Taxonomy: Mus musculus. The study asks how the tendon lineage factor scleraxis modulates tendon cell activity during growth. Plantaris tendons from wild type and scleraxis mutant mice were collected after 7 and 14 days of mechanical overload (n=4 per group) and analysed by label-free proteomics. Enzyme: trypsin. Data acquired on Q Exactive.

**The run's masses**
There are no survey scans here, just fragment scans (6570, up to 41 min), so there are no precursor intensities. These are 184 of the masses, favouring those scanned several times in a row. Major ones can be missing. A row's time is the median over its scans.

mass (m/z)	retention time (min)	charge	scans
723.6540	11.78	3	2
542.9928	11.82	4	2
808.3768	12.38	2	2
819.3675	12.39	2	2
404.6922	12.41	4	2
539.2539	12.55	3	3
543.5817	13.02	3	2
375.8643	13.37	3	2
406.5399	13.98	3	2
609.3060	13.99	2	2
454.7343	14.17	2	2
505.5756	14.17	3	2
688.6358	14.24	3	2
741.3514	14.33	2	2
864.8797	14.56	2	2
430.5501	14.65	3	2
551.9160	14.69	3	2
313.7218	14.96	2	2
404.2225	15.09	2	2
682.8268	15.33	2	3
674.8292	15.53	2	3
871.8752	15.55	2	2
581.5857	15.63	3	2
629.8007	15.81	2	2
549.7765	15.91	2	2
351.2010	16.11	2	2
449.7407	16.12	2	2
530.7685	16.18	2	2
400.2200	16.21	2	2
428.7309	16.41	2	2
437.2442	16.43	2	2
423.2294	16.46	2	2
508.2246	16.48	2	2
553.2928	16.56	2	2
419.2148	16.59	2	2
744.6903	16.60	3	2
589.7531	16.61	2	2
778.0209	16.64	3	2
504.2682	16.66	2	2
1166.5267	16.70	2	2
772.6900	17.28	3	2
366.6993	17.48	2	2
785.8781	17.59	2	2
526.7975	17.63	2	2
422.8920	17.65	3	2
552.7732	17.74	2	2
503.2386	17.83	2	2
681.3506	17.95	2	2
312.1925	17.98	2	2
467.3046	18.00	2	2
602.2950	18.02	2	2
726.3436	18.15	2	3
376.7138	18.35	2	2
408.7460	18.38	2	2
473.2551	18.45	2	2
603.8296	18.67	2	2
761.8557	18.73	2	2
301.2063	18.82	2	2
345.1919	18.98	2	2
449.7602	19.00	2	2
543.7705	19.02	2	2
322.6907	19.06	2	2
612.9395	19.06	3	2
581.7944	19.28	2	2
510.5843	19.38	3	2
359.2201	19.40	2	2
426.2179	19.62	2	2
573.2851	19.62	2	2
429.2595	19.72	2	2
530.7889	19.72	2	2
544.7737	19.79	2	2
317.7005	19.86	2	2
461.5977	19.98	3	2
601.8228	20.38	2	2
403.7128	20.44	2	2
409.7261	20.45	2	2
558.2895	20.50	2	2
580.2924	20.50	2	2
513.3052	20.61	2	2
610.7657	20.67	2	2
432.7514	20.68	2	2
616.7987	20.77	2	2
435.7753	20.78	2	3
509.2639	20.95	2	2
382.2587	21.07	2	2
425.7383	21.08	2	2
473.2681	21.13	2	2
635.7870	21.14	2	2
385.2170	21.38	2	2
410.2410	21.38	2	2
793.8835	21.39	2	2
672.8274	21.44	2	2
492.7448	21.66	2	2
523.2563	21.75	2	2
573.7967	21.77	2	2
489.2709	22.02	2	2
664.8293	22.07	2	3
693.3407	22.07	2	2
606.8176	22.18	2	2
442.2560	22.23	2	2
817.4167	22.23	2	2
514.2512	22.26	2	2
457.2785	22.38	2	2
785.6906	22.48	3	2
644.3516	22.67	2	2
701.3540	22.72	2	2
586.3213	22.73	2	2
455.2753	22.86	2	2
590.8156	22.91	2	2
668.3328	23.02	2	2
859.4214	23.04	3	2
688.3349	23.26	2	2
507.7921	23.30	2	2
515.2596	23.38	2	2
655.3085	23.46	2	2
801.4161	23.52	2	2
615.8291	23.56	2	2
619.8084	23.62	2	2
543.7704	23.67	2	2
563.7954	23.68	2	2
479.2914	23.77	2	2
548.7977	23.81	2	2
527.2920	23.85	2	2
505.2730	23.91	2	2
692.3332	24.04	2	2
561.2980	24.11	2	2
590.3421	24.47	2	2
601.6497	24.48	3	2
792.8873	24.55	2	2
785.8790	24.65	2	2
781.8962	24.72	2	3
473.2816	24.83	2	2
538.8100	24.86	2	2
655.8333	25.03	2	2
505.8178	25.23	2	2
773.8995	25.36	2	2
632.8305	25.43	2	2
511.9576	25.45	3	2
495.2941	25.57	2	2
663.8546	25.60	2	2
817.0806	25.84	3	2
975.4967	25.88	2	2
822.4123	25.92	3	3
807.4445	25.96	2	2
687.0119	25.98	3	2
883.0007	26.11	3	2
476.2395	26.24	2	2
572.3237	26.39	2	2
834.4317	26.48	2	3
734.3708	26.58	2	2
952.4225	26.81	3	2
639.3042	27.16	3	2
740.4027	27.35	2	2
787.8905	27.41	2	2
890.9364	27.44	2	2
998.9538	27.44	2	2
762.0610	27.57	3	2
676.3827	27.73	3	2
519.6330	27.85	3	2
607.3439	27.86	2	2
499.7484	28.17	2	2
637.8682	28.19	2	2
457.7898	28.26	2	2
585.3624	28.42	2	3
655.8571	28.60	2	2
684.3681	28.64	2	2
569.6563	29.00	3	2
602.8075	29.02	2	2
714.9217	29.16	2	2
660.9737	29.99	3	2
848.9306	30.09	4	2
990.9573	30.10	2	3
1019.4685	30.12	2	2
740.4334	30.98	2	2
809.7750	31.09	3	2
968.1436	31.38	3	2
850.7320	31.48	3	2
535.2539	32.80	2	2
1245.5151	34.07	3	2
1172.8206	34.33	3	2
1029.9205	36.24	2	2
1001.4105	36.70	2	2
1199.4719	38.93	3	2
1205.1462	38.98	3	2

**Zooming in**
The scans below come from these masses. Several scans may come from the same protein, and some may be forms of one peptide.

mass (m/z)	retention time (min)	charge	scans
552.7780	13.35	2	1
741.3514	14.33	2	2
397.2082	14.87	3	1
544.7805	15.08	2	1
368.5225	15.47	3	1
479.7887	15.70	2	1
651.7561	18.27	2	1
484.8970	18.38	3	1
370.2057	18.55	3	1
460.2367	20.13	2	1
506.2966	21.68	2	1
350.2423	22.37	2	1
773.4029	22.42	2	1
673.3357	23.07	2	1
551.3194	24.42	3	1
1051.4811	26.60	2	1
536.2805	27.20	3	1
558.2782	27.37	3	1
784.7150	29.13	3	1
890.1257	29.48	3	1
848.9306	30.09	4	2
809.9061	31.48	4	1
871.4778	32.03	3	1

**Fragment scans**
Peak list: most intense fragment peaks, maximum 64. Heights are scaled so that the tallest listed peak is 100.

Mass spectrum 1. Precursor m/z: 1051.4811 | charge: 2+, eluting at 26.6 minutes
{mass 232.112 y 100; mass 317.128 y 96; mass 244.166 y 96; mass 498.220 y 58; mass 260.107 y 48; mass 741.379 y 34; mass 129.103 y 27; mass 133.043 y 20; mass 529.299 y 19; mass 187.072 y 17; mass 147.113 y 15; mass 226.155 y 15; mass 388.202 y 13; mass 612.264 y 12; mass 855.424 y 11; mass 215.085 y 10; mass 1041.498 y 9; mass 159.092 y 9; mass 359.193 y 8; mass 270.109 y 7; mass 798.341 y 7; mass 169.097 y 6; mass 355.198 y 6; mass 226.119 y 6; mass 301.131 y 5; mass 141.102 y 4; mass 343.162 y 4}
Peak identities: {"y1": 147.113, "y2": 244.166, "y3": 359.193, "y5": 529.299, "y7": 741.379, "y8": 855.424, "y9": 1041.498, "b2": 260.107, "b3": 317.128, "y1-H2O": 129.103, "y2-H2O": 226.155, "a1": 133.043, "a2": 232.112, "GE internal": 187.072, "PDG internal": 270.109, "WN internal": 301.131, "GVGE internal": 343.162, "PDGID internal": 498.220, "immonium W": 159.092}
Likeliest peptide: C[Carbamidomethyl]VGVGESDGSIWNPDGIDPK [0.90]

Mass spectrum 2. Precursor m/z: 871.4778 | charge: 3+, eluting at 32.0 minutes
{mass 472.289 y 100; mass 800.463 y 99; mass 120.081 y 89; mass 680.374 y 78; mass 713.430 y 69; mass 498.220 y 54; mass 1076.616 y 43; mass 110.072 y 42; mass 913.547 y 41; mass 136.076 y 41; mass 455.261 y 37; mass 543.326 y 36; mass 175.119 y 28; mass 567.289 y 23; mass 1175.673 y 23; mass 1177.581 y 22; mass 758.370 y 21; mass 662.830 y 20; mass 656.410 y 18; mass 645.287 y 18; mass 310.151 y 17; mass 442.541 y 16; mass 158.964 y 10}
Peak identities: {"y1": 175.119, "y4": 472.289, "y5": 543.326, "y6": 656.410, "y7": 713.430, "y8": 800.463, "y9": 913.547, "y10": 1076.616, "y11": 1175.673, "b3": 310.151, "b6": 567.289, "b7": 680.374, "b12": 1177.581, "b13^2": 662.830, "y4-NH3": 455.261, "PPSTD internal": 498.220, "PPSTDF internal": 645.287, "immonium H": 110.072, "immonium F": 120.081, "immonium Y": 136.076}
Likeliest peptide: TAHISGLPPSTDFIVYLSGIAPSIR [0.99]

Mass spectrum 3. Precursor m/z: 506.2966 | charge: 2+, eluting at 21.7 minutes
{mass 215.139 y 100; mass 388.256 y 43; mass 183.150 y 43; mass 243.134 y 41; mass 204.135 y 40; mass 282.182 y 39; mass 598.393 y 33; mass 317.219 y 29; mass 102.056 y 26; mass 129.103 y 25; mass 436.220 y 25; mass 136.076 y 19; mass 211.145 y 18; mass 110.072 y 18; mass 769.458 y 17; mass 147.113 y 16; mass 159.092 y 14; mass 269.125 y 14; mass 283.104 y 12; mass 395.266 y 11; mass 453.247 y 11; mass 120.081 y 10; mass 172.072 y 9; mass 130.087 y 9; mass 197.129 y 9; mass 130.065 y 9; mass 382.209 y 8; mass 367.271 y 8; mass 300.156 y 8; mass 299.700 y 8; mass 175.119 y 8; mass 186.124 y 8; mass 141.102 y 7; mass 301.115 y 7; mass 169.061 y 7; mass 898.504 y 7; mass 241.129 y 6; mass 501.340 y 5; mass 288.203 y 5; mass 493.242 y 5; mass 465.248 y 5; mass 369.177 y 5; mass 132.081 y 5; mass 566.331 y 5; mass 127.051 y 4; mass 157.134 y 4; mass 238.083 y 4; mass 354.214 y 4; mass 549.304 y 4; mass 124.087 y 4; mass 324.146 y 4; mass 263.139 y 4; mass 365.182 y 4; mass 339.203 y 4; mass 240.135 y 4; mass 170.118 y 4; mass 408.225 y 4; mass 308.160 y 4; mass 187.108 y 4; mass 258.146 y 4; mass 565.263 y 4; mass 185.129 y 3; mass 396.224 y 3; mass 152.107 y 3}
Peak identities: {"y1": 147.113, "y2": 204.135, "y3": 317.219, "y4": 388.256, "y5": 501.340, "y6": 598.393, "y6^2": 299.700, "y8": 769.458, "y9": 898.504, "b2": 243.134, "b3": 300.156, "y1-H2O": 129.103, "y1-NH3": 130.087, "y2-H2O": 186.124, "y2-NH3": 187.108, "b5-H2O": 493.242, "a2": 215.139, "IA-CO internal": 157.134, "GN internal": 172.072, "PI-CO internal": 183.150, "IA internal": 185.129, "PI internal": 211.145, "GNP internal": 269.125, "PIA internal": 282.182, "EGN-H2O internal": 283.104, "EGN internal": 301.115, "GNPI internal": 382.209, "PIAL internal": 395.266, "NPIA internal": 396.224, "immonium E": 102.056}
Likeliest peptide: LEGNPIALGK [0.99]

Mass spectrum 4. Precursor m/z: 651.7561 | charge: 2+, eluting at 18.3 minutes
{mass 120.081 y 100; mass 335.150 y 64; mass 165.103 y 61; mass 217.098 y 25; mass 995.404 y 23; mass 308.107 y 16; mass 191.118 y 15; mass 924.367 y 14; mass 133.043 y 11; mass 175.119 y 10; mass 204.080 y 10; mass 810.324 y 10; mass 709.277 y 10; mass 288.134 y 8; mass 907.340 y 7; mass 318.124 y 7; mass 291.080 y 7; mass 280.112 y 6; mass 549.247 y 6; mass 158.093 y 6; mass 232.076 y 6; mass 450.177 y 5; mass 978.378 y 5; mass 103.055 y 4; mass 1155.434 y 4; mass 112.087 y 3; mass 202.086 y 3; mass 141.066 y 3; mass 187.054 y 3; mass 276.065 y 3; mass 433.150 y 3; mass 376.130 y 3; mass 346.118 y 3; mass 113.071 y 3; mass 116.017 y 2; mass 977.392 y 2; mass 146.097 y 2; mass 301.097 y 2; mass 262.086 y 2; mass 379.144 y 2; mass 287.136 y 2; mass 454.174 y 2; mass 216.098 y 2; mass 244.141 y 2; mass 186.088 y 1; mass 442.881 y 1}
Peak identities: {"y1": 175.119, "y2": 335.150, "y3": 450.177, "y4": 549.247, "y5": 709.277, "y6": 810.324, "y7": 924.367, "y8": 995.404, "y9": 1155.434, "b2": 308.107, "b3": 379.144, "y1-NH3": 158.093, "y2-NH3": 318.124, "y3-NH3": 433.150, "y7-NH3": 907.340, "y7-NH3^2": 454.174, "y8-H2O": 977.392, "y8-NH3": 978.378, "a2": 280.112, "AN internal": 186.088, "C[Carbamidomethyl]A-CO internal": 204.080, "NT internal": 216.098, "C[Carbamidomethyl]A internal": 232.076, "TC[Carbamidomethyl] internal": 262.086, "DC[Carbamidomethyl] internal": 276.065, "ANT internal": 287.136, "C[Carbamidomethyl]AN internal": 346.118, "NTC[Carbamidomethyl] internal": 376.130, "immonium R-NH3": 112.087, "immonium F": 120.081, "immonium C(cam)": 133.043}
Likeliest peptide: FC[Carbamidomethyl]ANTC[Carbamidomethyl]VDC[Carbamidomethyl]R [0.99]

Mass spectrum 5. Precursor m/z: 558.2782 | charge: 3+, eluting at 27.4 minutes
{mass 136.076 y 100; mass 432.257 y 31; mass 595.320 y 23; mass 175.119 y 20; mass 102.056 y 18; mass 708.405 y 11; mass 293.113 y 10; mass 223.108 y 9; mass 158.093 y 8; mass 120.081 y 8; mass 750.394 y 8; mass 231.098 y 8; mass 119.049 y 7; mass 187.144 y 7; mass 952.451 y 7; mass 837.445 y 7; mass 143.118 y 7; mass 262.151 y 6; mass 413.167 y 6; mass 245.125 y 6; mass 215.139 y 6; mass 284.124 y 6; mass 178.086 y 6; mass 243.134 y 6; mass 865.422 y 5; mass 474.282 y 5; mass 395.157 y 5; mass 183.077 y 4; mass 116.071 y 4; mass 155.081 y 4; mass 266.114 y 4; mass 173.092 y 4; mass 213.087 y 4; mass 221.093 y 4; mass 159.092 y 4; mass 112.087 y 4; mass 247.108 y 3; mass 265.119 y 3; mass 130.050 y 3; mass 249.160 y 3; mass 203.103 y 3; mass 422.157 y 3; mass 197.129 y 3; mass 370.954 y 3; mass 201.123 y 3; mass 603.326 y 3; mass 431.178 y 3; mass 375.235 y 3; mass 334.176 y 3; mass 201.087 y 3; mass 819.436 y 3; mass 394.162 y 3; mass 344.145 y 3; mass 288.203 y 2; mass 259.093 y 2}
Peak identities: {"y1": 175.119, "y2": 262.151, "y3": 375.235, "y4": 432.257, "y5": 595.320, "y6": 708.405, "y7": 837.445, "b2": 201.087, "b4": 431.178, "y1-NH3": 158.093, "y2-NH3": 245.125, "y7-H2O": 819.436, "b2-H2O": 183.077, "b3-H2O": 284.124, "b4-H2O": 413.167, "a1": 102.056, "a2": 173.092, "IS internal": 201.123, "TE-CO internal": 203.103, "TE-H2O internal": 213.087, "EI-CO internal": 215.139, "YG internal": 221.093, "TE internal": 231.098, "EI internal": 243.134, "EY-CO internal": 265.119, "EY internal": 293.113, "LYG internal": 334.176, "TEY internal": 394.162, "EYE internal": 422.157, "immonium R-NH3": 112.087, "immonium Y": 136.076}
Likeliest peptide: EATEYEIELYGISR [0.90]

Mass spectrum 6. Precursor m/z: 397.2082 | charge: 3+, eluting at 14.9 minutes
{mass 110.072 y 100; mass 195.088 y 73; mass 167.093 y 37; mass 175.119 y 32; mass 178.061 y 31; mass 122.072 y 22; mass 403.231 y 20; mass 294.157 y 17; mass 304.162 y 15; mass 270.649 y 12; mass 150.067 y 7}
Peak identities: {"y1": 175.119, "y2": 304.162, "y3": 403.231, "y4^2": 270.649, "b2": 195.088, "b3": 294.157, "a2": 167.093, "immonium H": 110.072}
Likeliest peptide: GHVLENHVER [0.99]

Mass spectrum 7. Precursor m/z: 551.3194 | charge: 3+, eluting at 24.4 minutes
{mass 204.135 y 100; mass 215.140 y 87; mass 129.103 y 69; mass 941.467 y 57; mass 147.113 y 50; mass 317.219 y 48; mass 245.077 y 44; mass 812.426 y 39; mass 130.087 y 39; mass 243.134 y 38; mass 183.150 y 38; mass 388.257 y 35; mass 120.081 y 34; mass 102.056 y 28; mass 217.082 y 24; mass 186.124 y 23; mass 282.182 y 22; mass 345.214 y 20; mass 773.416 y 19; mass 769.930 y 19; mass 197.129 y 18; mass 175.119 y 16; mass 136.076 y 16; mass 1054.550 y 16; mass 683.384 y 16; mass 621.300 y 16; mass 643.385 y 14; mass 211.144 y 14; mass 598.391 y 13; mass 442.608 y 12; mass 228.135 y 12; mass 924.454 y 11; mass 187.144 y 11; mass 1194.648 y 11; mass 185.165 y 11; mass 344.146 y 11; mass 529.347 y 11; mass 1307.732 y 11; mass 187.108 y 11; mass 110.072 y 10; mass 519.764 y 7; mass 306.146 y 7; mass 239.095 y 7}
Relative to scan 3, the neutral mass is about 640.36 Da heavier. Recurring here: that scan's b2, y1, y2, y3, y4 and y6.
Peak identities: {"y1": 147.113, "y2": 204.135, "y3": 317.219, "y4": 388.257, "y6": 598.391, "y14^2": 769.930, "b2": 243.134, "b9": 1054.550, "y1-H2O": 129.103, "y1-NH3": 130.087, "y2-H2O": 186.124, "y2-NH3": 187.108, "a2": 215.140, "PI-CO internal": 183.150, "PI internal": 211.144, "PIA internal": 282.182, "immonium E": 102.056}
Likeliest peptide: IEEIRLEGNPIALGK [0.99]

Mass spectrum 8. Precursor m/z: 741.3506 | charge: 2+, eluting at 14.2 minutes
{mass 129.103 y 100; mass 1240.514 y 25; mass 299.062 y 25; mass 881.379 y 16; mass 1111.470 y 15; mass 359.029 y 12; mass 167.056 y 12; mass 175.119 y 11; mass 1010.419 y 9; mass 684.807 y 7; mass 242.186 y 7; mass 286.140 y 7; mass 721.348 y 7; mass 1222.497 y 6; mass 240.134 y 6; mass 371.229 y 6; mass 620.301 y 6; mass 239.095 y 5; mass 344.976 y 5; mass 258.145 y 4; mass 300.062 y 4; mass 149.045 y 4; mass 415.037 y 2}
Peak identities: {"y1": 175.119, "y5": 620.301, "y6": 721.348, "y7": 881.379, "y8": 1010.419, "y9": 1111.470, "y10": 1240.514, "y11^2": 684.807, "b2": 242.186, "b3": 371.229, "y10-H2O": 1222.497}
Likeliest peptide: IKETEC[Carbamidomethyl]TSTQER [0.99]

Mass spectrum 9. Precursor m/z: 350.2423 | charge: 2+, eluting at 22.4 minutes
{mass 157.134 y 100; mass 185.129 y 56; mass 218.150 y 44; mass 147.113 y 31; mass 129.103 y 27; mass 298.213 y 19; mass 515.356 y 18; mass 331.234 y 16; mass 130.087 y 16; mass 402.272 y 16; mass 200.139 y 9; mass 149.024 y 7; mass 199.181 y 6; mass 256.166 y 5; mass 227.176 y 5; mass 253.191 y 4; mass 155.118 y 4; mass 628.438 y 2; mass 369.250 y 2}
Peak identities: {"y1": 147.113, "y2": 218.150, "y3": 331.234, "y4": 402.272, "y5": 515.356, "y6": 628.438, "b2": 185.129, "b3": 298.213, "b4": 369.250, "y1-H2O": 129.103, "y1-NH3": 130.087, "y2-H2O": 200.139, "a2": 157.134, "LL-CO internal": 199.181, "LL internal": 227.176, "ALA internal": 256.166}
Likeliest peptide: ALLALAK [0.99]

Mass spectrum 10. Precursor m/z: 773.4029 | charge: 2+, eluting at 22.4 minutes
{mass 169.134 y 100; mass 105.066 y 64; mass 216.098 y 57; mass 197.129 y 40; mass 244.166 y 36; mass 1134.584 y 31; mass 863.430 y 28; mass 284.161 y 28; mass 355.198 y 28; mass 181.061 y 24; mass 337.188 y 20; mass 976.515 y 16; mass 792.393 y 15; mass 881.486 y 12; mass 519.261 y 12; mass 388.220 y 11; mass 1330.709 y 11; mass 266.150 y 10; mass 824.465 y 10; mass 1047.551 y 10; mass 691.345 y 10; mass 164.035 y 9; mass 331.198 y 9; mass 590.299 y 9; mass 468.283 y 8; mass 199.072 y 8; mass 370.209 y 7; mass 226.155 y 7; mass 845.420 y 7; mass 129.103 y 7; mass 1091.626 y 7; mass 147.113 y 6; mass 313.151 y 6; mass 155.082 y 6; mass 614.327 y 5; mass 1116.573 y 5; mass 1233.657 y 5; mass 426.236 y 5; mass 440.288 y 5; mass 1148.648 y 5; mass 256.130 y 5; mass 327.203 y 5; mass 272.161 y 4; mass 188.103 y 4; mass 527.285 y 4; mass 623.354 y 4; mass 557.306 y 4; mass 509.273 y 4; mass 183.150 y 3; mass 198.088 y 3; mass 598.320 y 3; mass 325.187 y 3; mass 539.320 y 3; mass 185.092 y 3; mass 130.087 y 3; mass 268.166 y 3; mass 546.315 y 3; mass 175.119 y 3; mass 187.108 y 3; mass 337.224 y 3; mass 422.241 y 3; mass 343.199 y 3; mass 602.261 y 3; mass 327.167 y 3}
Peak identities: {"y1": 147.113, "y2": 244.166, "y3": 331.198, "y4": 388.220, "y5": 519.261, "y6": 590.299, "y7": 691.345, "y8": 792.393, "y9": 863.430, "y10": 976.515, "y11": 1047.551, "y12": 1134.584, "y13": 1233.657, "y14": 1330.709, "b2": 216.098, "b3": 313.151, "y1-H2O": 129.103, "y1-NH3": 130.087, "y2-H2O": 226.155, "y4-H2O": 370.209, "y9-H2O": 845.420, "y12-H2O": 1116.573, "b2-H2O": 198.088, "b2-NH3": 199.072, "a2": 188.103, "PVS-H2O internal": 266.150, "SAI internal": 272.161, "PVS internal": 284.161, "QPV internal": 325.187, "SAIA internal": 343.199, "PVSA internal": 355.198, "PVSAI internal": 468.283, "PVSAIA internal": 539.320}
Likeliest peptide: SQPVSAIATTAMGSPK [0.99]

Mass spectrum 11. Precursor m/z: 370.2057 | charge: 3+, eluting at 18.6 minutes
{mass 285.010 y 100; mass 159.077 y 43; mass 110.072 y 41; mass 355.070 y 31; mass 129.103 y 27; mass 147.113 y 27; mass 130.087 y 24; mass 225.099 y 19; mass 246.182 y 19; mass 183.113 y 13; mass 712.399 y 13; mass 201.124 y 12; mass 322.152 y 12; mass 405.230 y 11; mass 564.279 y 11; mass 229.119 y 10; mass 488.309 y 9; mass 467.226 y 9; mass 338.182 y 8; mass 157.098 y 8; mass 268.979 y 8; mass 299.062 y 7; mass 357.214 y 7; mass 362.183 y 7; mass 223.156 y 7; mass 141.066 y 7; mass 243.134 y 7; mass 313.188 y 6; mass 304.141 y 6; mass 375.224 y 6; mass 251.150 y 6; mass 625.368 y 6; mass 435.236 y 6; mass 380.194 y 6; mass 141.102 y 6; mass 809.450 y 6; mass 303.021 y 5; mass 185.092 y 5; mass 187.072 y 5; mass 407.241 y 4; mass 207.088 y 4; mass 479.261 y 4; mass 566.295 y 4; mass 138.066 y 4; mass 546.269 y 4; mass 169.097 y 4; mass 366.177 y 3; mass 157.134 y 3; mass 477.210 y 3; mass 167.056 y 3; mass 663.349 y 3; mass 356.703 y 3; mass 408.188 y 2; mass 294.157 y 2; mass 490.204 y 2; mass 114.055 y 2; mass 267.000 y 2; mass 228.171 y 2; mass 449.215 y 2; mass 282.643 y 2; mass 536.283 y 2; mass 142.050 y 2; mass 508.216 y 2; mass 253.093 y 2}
Peak identities: {"y1": 147.113, "y2": 246.182, "y3": 375.224, "y4": 488.309, "y5": 625.368, "y5^2": 313.188, "y6": 712.399, "y6^2": 356.703, "y7": 809.450, "y7^2": 405.230, "b2": 229.119, "y1-H2O": 129.103, "y1-NH3": 130.087, "y2-H2O": 228.171, "y3-H2O": 357.214, "a2": 201.124, "PSH-H2O internal": 304.141, "PSH internal": 322.152, "SHI internal": 338.182, "HIE-H2O internal": 362.183, "HIE internal": 380.194, "PSHI internal": 435.236, "SHIE internal": 467.226, "HIEV internal": 479.261, "PSHIE internal": 564.279, "PSHIEV internal": 663.349, "immonium H": 110.072}
Likeliest peptide: LDAPSHIEVK [0.99]

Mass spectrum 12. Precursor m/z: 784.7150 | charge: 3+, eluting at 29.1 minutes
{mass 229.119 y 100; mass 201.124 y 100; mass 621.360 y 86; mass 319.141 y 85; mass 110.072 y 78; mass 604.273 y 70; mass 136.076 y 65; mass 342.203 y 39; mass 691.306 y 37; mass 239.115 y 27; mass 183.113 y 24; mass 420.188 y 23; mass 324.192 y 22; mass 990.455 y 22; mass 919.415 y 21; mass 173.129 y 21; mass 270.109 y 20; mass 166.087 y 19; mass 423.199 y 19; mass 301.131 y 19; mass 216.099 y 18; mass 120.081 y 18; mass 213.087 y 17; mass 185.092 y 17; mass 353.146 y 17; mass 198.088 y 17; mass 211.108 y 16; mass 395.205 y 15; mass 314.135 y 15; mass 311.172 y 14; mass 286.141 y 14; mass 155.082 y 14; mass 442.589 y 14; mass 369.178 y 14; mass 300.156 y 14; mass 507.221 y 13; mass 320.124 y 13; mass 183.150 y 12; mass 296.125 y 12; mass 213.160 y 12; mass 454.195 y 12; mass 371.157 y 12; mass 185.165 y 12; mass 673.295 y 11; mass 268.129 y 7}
Peak identities: {"y2": 319.141, "y3": 420.188, "y4": 507.221, "y5": 604.273, "y6": 691.306, "y8": 919.415, "y9": 990.455, "b2": 229.119, "b3": 342.203, "y2-H2O": 301.131, "y6-H2O": 673.295, "b2-H2O": 211.108, "b3-H2O": 324.192, "a2": 201.124, "GP internal": 155.082, "SP internal": 185.092, "VI-CO internal": 185.165, "PD internal": 213.087, "VI internal": 213.160, "TH internal": 239.115, "PST-H2O internal": 268.129, "GPD internal": 270.109, "PST internal": 286.141, "PDT-H2O internal": 296.125, "LAD internal": 300.156, "PDT internal": 314.135, "VGPD internal": 369.178, "GPDT internal": 371.157, "PSTH internal": 423.199, "immonium H": 110.072, "immonium Y": 136.076}
Likeliest peptide: EVIVGPDTTSYSLADLSPSTHY [0.90]

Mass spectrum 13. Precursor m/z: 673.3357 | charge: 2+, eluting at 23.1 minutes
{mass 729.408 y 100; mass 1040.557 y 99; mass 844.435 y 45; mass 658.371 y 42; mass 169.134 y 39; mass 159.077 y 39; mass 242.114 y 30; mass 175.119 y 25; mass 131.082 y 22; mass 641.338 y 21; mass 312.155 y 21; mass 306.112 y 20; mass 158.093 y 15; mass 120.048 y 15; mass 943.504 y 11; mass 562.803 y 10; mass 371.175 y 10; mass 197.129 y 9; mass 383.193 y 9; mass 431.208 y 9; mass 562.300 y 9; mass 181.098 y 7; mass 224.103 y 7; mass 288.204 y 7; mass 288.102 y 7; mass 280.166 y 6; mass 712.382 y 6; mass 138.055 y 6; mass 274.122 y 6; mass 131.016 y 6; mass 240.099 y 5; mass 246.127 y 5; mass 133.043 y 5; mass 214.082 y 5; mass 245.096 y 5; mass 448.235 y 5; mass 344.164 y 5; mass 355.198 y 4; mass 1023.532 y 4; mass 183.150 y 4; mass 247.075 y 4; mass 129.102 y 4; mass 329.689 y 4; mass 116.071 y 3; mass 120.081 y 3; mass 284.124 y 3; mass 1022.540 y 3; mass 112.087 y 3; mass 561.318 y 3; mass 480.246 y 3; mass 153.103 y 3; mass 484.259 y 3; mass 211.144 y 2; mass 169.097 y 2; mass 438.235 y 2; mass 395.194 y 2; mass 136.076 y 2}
Peak identities: {"y1": 175.119, "y2": 288.204, "y3": 448.235, "y4": 561.318, "y5": 658.371, "y6": 729.408, "y7": 844.435, "y8": 943.504, "y9": 1040.557, "b2": 159.077, "b3": 306.112, "y1-NH3": 158.093, "y3-NH3": 431.208, "y5-NH3": 641.338, "y6-NH3": 712.382, "y9-H2O": 1022.540, "y9-NH3": 1023.532, "b3-CH4SO": 242.114, "b3-H2O": 288.102, "b5-CH4SO": 438.235, "a2": 131.082, "AP internal": 169.097, "PV-CO internal": 169.134, "PL-CO internal": 183.150, "PV internal": 197.129, "PL internal": 211.144, "M[Oxidation]P internal": 245.096, "LC[Carbamidomethyl]-CO internal": 246.127, "LC[Carbamidomethyl] internal": 274.122, "DAP internal": 284.124, "PVD internal": 312.155, "M[Oxidation]PV internal": 344.164, "PLC[Carbamidomethyl] internal": 371.175, "PVDA internal": 383.193, "PVDAP internal": 480.246, "PLC[Carbamidomethyl]L internal": 484.259, "immonium R-NH3": 112.087, "immonium C(cam)": 133.043}
Likeliest peptide: SAM[Oxidation]PVDAPLC[Carbamidomethyl]LR [0.99]

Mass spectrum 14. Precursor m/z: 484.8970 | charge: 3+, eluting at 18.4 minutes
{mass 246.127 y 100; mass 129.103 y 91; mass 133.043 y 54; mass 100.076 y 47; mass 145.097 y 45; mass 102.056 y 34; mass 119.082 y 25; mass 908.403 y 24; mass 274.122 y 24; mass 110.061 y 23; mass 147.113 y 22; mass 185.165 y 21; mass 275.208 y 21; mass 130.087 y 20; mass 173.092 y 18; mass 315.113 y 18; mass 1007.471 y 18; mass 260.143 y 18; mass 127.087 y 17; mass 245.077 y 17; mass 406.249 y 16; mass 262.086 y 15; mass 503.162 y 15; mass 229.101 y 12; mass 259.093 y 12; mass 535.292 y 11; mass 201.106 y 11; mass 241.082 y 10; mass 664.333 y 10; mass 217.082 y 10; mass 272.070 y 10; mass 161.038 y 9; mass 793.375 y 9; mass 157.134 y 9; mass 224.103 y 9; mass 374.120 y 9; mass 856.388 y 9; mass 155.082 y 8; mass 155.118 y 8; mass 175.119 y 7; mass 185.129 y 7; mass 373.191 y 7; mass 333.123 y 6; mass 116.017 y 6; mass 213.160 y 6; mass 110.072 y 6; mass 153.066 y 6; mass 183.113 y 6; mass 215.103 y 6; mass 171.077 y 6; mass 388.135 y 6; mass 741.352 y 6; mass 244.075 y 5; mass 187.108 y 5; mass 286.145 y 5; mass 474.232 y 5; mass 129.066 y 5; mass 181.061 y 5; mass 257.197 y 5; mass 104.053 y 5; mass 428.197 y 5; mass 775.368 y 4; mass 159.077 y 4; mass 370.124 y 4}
Peak identities: {"y1": 147.113, "y2": 275.208, "y3": 406.249, "y4": 535.292, "y5": 664.333, "y6": 793.375, "y7": 908.403, "y8": 1007.471, "b2": 173.092, "b3": 333.123, "y1-H2O": 129.103, "y1-NH3": 130.087, "y2-H2O": 257.197, "y6-H2O": 775.368, "b2-H2O": 155.082, "b3-H2O": 315.113, "b4-H2O": 428.197, "a2": 145.097, "EEE-H2O internal": 370.124, "C[Carbamidomethyl]LV internal": 373.191, "DEE internal": 374.120, "EEE internal": 388.135, "DEEE internal": 503.162, "immonium E": 102.056, "immonium M": 104.053, "immonium C(cam)": 133.043}
Likeliest peptide: ATC[Carbamidomethyl]LVDEEEMKK [0.99]

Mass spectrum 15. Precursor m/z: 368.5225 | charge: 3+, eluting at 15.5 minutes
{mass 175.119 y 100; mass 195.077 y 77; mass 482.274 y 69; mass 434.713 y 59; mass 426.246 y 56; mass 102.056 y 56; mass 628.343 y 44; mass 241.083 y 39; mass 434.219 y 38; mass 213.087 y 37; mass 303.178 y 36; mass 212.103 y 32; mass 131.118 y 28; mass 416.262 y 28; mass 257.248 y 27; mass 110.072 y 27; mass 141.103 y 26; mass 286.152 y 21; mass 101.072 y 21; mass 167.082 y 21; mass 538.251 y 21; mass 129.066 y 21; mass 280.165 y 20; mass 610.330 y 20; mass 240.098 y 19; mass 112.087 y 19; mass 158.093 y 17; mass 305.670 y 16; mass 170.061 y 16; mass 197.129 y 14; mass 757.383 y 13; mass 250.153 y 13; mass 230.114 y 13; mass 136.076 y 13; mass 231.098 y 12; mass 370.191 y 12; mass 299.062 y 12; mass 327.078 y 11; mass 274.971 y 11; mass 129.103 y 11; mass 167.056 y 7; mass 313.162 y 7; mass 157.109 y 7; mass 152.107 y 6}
Peak identities: -
Likeliest peptide: unknown

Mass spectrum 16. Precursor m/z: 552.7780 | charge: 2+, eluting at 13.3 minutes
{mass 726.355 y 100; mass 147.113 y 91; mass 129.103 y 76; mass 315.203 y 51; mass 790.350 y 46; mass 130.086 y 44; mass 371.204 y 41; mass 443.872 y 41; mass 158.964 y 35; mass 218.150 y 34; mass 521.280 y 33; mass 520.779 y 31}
Peak identities: {"y1": 147.113, "y2": 218.150, "y3": 315.203, "b3": 371.204, "b7": 790.350, "y1-H2O": 129.103, "y1-NH3": 130.086, "b7-CH4SO": 726.355, "prec-CH4SO^2": 520.779, "prec-CH4SO^2 isotope": 521.280}
Likeliest peptide: RVDM[Oxidation]ASNPAK [0.90]

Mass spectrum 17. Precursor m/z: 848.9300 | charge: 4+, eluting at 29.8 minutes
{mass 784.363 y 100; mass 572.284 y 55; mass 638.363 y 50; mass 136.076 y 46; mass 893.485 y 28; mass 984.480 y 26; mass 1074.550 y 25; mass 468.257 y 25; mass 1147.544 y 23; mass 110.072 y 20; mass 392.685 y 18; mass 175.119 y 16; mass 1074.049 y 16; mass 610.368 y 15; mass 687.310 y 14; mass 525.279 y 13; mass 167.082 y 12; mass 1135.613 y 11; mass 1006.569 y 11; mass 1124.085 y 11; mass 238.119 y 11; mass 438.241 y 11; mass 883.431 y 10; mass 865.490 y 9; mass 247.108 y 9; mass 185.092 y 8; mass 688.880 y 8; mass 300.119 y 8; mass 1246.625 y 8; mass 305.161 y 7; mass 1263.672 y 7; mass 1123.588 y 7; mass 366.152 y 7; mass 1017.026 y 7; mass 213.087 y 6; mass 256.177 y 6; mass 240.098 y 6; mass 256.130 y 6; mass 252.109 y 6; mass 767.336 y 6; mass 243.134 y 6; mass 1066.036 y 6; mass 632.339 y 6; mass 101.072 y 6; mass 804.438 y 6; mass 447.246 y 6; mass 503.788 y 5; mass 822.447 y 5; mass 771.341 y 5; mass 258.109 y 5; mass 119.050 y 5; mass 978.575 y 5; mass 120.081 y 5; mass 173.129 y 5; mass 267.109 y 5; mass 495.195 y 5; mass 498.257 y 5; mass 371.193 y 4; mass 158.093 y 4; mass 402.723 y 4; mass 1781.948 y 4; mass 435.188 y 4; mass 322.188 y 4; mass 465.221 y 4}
Peak identities: {"y1": 175.119, "y2": 322.188, "y4": 572.284, "y5": 687.310, "y6": 784.363, "y6^2": 392.685, "y7": 883.431, "y8": 984.480, "y9": 1147.544, "b2": 256.177, "b4": 468.257, "b5": 525.279, "b6": 638.363, "b8": 822.447, "b9": 893.485, "b9^2": 447.246, "b10": 1006.569, "b10^2": 503.788, "b11": 1135.613, "b12": 1263.672, "b12^2": 632.339, "b13^2": 688.880, "b16": 1781.948, "b18^2": 1017.026, "b19^2": 1074.049, "b20^2": 1123.588, "y1-NH3": 158.093, "y2-NH3": 305.161, "y6-NH3": 767.336, "b8-H2O": 804.438, "b8-H2O^2": 402.723, "b9-H2O^2": 438.241, "a6": 610.368, "a9": 865.490, "a10": 978.575, "PS-H2O internal": 167.082, "PS internal": 185.092, "PD internal": 213.087, "PSA-H2O internal": 238.119, "EQ-H2O internal": 240.098, "LE internal": 243.134, "HN internal": 252.109, "PSA internal": 256.130, "EQ internal": 258.109, "EH internal": 267.109, "PDS internal": 300.119, "HNN internal": 366.152, "LEQ internal": 371.193, "HNNV internal": 465.221, "EHNN internal": 495.195, "PSALE internal": 498.257, "immonium Q": 101.072, "immonium H": 110.072, "immonium F": 120.081, "immonium Y": 136.076, "b19^2 isotope": 1074.550, "b20^2 isotope": 1124.085}
Likeliest peptide: RVPDGLPSALEQLYLEHNNVYTVPDSYFR [0.99]

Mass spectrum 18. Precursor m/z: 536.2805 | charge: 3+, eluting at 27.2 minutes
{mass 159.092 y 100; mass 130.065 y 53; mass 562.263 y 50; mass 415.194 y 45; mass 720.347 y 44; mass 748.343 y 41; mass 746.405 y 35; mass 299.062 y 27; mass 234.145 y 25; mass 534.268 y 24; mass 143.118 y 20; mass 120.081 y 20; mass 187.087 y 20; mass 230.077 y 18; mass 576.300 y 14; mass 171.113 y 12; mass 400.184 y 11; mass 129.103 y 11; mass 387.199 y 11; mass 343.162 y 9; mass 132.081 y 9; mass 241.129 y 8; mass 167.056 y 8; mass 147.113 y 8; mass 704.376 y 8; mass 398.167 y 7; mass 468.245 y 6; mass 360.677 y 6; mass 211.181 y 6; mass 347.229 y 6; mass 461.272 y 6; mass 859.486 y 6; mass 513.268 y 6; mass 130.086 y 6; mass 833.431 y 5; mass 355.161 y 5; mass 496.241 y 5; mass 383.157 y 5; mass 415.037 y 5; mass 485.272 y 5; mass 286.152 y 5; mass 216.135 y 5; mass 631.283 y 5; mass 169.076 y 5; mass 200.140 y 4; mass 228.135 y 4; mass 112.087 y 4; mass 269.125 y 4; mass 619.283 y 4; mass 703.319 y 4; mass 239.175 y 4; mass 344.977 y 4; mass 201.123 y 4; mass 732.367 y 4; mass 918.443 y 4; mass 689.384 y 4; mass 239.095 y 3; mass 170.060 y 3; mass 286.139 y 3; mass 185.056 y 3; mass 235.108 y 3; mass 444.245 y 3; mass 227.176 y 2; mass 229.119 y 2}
Peak identities: {"y1": 147.113, "y2": 234.145, "y3": 347.229, "y4": 461.272, "y5": 576.300, "y6": 689.384, "y7": 746.405, "y8": 859.486, "b2": 286.152, "b3": 415.194, "b4": 562.263, "b5": 748.343, "b7": 918.443, "y1-H2O": 129.103, "y1-NH3": 130.086, "y2-H2O": 216.135, "y4-NH3": 444.245, "b2-NH3": 269.125, "b3-NH3": 398.167, "a3": 387.199, "a4": 534.268, "a5": 720.347, "LG-CO internal": 143.118, "LG internal": 171.113, "NL-CO internal": 200.140, "LS internal": 201.123, "NL internal": 228.135, "LD internal": 229.119, "DN internal": 230.077, "GLD internal": 286.139, "LDN internal": 343.162, "GLDN internal": 400.184, "immonium R-NH3": 112.087, "immonium F": 120.081, "immonium W": 159.092}
Likeliest peptide: REEFWLGLDNLSK [0.99]

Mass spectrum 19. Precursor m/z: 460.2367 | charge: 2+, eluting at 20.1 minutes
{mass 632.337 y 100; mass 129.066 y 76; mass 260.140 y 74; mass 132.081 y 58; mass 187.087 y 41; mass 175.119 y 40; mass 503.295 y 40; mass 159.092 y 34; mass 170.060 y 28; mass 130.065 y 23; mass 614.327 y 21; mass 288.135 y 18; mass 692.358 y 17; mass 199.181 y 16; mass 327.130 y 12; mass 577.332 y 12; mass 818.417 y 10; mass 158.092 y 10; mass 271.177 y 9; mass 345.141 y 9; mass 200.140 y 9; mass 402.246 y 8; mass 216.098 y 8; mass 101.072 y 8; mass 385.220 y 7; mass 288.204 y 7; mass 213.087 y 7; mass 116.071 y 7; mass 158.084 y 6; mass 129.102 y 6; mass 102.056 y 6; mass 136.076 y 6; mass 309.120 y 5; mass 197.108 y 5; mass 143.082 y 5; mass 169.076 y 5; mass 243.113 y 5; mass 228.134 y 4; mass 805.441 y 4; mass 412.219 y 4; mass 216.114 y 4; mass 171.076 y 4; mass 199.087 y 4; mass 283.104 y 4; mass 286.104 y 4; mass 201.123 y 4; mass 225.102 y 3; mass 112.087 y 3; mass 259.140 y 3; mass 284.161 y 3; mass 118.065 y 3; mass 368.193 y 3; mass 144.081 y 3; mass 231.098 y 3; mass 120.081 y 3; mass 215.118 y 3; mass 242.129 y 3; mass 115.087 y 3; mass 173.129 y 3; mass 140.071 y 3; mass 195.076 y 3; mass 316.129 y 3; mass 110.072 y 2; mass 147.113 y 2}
Peak identities: {"y1": 175.119, "y2": 288.204, "y3": 402.246, "y4": 503.295, "y5": 632.337, "y6": 818.417, "b2": 288.135, "y1-NH3": 158.092, "y2-NH3": 271.177, "y3-NH3": 385.220, "y5-H2O": 614.327, "a2": 260.140, "NI-CO internal": 200.140, "ET-H2O internal": 213.087, "TN internal": 216.098, "NI internal": 228.134, "ET internal": 231.098, "WE internal": 316.129, "ETN-H2O internal": 327.130, "ETN internal": 345.141, "immonium E": 102.056, "immonium R-NH3": 112.087, "immonium W": 159.092}
Likeliest peptide: TWETNIR [0.99]

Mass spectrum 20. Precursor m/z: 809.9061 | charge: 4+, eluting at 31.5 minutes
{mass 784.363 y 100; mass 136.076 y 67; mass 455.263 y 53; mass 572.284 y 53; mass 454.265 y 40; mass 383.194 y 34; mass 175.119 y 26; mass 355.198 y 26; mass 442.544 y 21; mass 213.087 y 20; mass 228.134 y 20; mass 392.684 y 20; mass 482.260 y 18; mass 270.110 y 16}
Compared with scan 17, this peptide measures about 156.10 Da lighter. Shared peaks include that scan's y1, y4, y6 and y6^2. Shifted by that mass: that scan's b6 to 482.260 (b5 here).
Peak identities: {"y1": 175.119, "y4": 572.284, "y6": 784.363, "y6^2": 392.684, "b5": 482.260, "a5": 454.265, "PD internal": 213.087, "PDG internal": 270.110, "GLPS internal": 355.198, "PDGL internal": 383.194, "immonium Y": 136.076}
Likeliest peptide: VPDGLPSALEQLYLEHNNVYTVPDSYFR [0.60]

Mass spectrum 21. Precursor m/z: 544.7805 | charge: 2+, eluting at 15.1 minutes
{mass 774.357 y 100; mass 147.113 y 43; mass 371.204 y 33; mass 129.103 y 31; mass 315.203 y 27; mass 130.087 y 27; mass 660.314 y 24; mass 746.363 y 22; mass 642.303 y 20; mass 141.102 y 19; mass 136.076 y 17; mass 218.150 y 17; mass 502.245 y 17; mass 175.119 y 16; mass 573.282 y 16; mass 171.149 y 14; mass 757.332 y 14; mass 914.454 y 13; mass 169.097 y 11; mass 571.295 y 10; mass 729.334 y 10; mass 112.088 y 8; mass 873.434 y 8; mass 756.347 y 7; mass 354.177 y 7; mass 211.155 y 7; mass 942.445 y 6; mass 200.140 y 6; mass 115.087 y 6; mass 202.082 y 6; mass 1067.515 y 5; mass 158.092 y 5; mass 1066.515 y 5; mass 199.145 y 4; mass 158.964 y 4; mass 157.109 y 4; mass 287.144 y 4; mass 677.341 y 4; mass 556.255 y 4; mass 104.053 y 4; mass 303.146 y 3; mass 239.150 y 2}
Relative to scan 16, the neutral mass is about 16.00 Da lighter. Recurring here: that scan's b3, y1, y2 and y3. Shifted by that mass: that scan's b7 to 774.357.
Peak identities: {"y1": 147.113, "y2": 218.150, "y3": 315.203, "b3": 371.204, "b4": 502.245, "b5": 573.282, "b5^2": 287.144, "b6": 660.314, "b7": 774.357, "b9": 942.445, "y1-H2O": 129.103, "y1-NH3": 130.087, "y2-H2O": 200.140, "b2-NH3": 239.150, "b3-NH3": 354.177, "b5-NH3": 556.255, "b6-H2O": 642.303, "b7-H2O": 756.347, "b7-NH3": 757.332, "a7": 746.363, "a9": 914.454, "PA-CO internal": 141.102, "PA internal": 169.097, "SN internal": 202.082, "immonium M": 104.053, "immonium R-NH3": 112.088}
Likeliest peptide: RVDMASNPAK [0.99]

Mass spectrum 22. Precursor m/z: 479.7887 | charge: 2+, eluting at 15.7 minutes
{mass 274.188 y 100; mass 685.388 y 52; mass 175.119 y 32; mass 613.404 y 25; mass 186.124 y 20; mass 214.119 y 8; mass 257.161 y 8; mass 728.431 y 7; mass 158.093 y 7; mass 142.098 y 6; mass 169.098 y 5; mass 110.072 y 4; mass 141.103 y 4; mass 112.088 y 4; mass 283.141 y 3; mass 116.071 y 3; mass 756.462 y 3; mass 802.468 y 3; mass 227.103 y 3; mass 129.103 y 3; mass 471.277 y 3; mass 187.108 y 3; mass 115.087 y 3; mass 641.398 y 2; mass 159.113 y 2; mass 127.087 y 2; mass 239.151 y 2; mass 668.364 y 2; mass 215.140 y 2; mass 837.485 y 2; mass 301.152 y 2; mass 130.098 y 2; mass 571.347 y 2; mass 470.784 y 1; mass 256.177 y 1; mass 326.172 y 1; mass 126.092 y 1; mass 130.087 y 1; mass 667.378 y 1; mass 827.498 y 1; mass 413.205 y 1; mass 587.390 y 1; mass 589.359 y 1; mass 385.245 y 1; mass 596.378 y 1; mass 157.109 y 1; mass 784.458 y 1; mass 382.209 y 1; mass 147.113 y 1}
Peak identities: -
Likeliest peptide: no confident match

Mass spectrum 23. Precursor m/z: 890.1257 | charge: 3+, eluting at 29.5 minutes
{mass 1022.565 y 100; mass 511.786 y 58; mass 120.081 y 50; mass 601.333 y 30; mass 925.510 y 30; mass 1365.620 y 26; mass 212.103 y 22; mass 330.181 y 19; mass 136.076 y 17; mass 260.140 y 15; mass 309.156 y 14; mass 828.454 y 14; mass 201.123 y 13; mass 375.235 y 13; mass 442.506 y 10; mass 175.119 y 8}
Peak identities: {"y1": 175.119, "y3": 375.235, "y5": 601.333, "y7": 828.454, "y8": 925.510, "y9": 1022.565, "y9^2": 511.786, "b2": 201.123, "b3-H2O": 330.181, "PN internal": 212.103, "PPN internal": 309.156, "immonium F": 120.081, "immonium Y": 136.076}
Likeliest peptide: LSFLYLDHNDLESVPPNLPESLR [0.90]

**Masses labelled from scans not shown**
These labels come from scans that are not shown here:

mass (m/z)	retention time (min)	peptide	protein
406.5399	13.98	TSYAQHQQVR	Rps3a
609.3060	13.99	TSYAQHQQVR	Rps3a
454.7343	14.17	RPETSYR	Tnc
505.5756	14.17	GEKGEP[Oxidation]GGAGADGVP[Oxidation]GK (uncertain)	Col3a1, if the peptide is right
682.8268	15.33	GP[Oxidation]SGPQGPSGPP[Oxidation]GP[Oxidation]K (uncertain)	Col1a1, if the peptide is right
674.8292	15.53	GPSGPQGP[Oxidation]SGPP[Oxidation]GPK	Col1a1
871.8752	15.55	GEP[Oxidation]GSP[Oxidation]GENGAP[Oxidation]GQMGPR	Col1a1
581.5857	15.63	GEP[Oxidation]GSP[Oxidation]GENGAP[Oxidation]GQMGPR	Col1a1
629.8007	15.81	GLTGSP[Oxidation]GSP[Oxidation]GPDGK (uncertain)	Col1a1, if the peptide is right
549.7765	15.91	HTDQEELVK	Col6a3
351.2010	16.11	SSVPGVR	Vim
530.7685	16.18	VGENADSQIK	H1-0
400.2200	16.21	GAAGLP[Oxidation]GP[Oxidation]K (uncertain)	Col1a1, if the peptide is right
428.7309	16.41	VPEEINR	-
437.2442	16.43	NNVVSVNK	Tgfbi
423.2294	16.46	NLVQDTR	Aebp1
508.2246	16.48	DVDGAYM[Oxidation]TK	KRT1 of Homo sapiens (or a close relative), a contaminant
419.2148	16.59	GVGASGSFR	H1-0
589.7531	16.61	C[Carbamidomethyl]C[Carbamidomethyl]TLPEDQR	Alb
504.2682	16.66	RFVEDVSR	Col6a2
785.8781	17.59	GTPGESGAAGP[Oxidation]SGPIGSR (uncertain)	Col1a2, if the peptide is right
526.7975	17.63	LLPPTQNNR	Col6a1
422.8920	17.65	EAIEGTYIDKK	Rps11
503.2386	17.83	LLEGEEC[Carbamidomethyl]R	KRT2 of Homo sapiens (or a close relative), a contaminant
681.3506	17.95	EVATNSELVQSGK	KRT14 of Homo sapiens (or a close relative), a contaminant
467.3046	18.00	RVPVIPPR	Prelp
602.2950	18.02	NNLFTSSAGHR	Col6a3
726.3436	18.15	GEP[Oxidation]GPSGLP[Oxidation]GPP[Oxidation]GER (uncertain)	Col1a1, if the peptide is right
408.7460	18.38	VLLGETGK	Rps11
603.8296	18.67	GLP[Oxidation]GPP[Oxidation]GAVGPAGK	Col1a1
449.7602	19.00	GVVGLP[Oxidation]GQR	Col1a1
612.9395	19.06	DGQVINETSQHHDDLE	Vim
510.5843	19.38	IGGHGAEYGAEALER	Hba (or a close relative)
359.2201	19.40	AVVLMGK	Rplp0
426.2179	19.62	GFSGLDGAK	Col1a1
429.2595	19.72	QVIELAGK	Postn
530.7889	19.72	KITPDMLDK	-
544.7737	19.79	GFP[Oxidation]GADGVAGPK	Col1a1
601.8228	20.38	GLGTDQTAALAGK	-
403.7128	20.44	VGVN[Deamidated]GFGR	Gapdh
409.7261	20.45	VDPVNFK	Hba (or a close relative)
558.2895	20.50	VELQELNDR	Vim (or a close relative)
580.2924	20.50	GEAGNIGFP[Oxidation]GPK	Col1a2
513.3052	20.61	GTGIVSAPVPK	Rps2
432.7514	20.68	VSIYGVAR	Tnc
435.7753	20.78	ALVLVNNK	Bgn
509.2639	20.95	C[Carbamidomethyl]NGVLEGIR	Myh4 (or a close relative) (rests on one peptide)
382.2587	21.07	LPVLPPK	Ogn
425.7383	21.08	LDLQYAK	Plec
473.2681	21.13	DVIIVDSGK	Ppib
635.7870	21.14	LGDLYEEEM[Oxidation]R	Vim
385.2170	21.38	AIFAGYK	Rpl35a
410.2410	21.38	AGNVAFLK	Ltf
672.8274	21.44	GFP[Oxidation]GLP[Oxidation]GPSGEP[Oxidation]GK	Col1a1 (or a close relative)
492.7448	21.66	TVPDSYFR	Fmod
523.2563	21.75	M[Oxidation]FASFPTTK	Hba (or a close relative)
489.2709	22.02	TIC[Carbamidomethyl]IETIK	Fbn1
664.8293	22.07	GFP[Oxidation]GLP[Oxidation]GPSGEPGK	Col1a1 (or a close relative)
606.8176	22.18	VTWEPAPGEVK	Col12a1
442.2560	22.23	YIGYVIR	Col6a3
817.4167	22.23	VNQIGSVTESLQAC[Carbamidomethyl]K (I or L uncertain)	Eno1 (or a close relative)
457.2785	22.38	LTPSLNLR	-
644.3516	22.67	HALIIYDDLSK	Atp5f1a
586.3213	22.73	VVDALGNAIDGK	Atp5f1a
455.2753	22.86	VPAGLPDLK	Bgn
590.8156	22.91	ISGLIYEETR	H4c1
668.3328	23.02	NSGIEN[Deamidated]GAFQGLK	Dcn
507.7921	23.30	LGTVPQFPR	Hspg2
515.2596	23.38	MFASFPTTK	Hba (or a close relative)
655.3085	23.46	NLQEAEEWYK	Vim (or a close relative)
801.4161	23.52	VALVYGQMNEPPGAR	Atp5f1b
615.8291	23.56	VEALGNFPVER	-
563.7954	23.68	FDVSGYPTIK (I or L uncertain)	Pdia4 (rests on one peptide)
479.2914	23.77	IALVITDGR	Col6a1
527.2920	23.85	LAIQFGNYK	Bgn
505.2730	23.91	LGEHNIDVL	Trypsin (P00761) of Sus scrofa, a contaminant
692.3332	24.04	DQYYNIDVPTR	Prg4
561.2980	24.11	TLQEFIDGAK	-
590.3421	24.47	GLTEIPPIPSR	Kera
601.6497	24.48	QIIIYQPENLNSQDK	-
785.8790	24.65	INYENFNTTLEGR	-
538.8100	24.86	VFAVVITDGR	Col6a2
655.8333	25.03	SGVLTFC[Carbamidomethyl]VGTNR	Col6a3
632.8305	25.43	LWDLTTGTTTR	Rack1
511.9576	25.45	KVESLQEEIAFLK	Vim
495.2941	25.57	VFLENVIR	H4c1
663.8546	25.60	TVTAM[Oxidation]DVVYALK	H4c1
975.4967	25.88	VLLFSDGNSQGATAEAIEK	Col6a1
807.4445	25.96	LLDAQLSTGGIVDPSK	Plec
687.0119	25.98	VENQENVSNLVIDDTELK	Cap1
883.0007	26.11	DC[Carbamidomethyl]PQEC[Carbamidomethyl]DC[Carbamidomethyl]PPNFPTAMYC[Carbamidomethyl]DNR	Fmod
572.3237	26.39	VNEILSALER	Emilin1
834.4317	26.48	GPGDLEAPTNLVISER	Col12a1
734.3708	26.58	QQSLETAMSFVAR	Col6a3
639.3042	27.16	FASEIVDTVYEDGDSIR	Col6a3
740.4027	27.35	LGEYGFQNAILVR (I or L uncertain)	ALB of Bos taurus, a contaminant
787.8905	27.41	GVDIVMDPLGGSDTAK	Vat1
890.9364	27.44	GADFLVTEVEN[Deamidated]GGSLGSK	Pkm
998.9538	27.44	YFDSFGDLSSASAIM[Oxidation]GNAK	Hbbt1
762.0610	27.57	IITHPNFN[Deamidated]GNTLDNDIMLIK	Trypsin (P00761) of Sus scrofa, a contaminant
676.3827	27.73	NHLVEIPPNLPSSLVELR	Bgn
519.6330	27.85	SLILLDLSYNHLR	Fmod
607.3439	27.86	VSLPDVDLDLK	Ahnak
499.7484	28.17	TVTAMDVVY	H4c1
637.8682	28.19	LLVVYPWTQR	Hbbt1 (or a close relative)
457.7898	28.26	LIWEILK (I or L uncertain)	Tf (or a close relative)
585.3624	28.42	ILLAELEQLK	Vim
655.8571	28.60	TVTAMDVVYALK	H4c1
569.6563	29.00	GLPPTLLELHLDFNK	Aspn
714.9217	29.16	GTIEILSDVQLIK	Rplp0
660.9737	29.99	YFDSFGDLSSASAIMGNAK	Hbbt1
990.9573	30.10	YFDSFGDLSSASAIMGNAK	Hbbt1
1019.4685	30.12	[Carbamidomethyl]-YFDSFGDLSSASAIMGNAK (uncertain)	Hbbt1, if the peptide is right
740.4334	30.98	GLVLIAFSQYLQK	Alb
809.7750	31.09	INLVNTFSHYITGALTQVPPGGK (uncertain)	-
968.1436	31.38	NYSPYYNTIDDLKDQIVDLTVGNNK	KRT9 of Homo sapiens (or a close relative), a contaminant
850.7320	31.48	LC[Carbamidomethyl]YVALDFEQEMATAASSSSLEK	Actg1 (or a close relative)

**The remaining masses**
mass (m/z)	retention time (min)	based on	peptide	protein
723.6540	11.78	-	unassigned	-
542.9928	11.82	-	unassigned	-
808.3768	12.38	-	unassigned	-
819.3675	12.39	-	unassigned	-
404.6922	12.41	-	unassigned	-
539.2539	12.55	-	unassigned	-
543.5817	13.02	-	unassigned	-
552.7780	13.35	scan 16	RVDM[Oxidation]ASNPAK	Tnc
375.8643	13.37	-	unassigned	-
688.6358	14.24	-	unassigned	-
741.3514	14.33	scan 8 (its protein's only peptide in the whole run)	IKETEC[Carbamidomethyl]TSTQER	Ngp (rests on one peptide)
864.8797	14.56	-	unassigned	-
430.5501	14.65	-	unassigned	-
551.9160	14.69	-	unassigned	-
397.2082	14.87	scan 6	GHVLENHVER	Itih1
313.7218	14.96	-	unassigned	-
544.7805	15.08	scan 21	RVDMASNPAK	Tnc
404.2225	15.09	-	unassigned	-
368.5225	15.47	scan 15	unassigned	-
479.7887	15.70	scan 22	unassigned	-
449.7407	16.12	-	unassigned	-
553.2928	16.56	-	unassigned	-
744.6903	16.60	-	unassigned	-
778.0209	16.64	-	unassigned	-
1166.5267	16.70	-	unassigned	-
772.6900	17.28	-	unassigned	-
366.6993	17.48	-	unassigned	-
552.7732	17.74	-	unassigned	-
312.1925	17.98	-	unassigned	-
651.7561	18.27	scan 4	FC[Carbamidomethyl]ANTC[Carbamidomethyl]VDC[Carbamidomethyl]R	Fhl1
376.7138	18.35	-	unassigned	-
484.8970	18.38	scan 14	ATC[Carbamidomethyl]LVDEEEMKK	Itih1
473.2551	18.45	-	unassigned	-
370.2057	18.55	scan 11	LDAPSHIEVK	Tnc
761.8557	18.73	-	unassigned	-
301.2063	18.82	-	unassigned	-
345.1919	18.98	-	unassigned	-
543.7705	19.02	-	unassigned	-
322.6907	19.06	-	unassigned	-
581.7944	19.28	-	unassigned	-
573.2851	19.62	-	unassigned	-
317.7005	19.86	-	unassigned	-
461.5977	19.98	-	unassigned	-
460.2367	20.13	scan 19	TWETNIR	Myoc
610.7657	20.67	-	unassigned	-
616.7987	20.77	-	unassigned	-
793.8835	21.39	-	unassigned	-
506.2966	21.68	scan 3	LEGNPIALGK	Ogn
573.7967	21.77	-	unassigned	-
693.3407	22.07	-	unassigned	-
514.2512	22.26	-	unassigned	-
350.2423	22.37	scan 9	ALLALAK	Anxa1 (or a close relative)
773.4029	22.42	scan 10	SQPVSAIATTAMGSPK	Tnc
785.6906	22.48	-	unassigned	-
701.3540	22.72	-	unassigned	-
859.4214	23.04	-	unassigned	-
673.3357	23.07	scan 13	SAM[Oxidation]PVDAPLC[Carbamidomethyl]LR	Fmod
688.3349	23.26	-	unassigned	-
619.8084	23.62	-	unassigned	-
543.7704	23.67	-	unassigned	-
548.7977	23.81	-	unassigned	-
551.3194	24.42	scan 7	IEEIRLEGNPIALGK	Ogn
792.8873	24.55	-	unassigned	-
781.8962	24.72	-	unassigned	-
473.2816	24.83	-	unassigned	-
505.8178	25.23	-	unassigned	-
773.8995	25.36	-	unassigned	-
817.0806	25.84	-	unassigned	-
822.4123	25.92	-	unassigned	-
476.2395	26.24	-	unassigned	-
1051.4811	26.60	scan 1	C[Carbamidomethyl]VGVGESDGSIWNPDGIDPK	Glud1
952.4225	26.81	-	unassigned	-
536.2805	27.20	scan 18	REEFWLGLDNLSK	Tnc
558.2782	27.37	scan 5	EATEYEIELYGISR	Tnc
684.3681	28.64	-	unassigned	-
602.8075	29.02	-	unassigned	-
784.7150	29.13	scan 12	EVIVGPDTTSYSLADLSPSTHY	Tnc
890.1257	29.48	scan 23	LSFLYLDHNDLESVPPNLPESLR	Ogn
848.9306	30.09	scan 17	RVPDGLPSALEQLYLEHNNVYTVPDSYFR	Fmod
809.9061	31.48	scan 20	VPDGLPSALEQLYLEHNNVYTVPDSYFR (uncertain)	Fmod, if the peptide is right
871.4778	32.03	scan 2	TAHISGLPPSTDFIVYLSGIAPSIR	Tnc
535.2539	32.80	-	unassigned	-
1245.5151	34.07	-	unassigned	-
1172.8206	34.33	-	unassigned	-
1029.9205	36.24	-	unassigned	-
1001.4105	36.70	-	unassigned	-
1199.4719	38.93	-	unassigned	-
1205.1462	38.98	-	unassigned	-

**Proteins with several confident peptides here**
- Scans 2, 5, 10, 11, 12, 16, 18 and 21: 7 peptides of Tenascin (Tnc, Q80YX1). These scans cover residues 803-812, 877-886, 1401-1425, 1591-1604, 1608-1623, 1839-1860 and 1960-1972 of its 2110 residues.
- Scans 3, 7 and 23: 3 peptides of Mimecan (Ogn, Q62000). These scans cover residues 215-237 and 267-281 of its 298 residues.
- Scans 6 and 14: 2 peptides of Inter-alpha-trypsin inhibitor heavy chain H1 (Itih1, Q61702). These scans cover residues 535-546 and 552-561 of its 907 residues.
- Scans 13 and 17: 2 peptides of Fibromodulin (Fmod, P50608). These scans cover residues 237-265 and 358-369 of its 376 residues. Scan 20 may belong here too.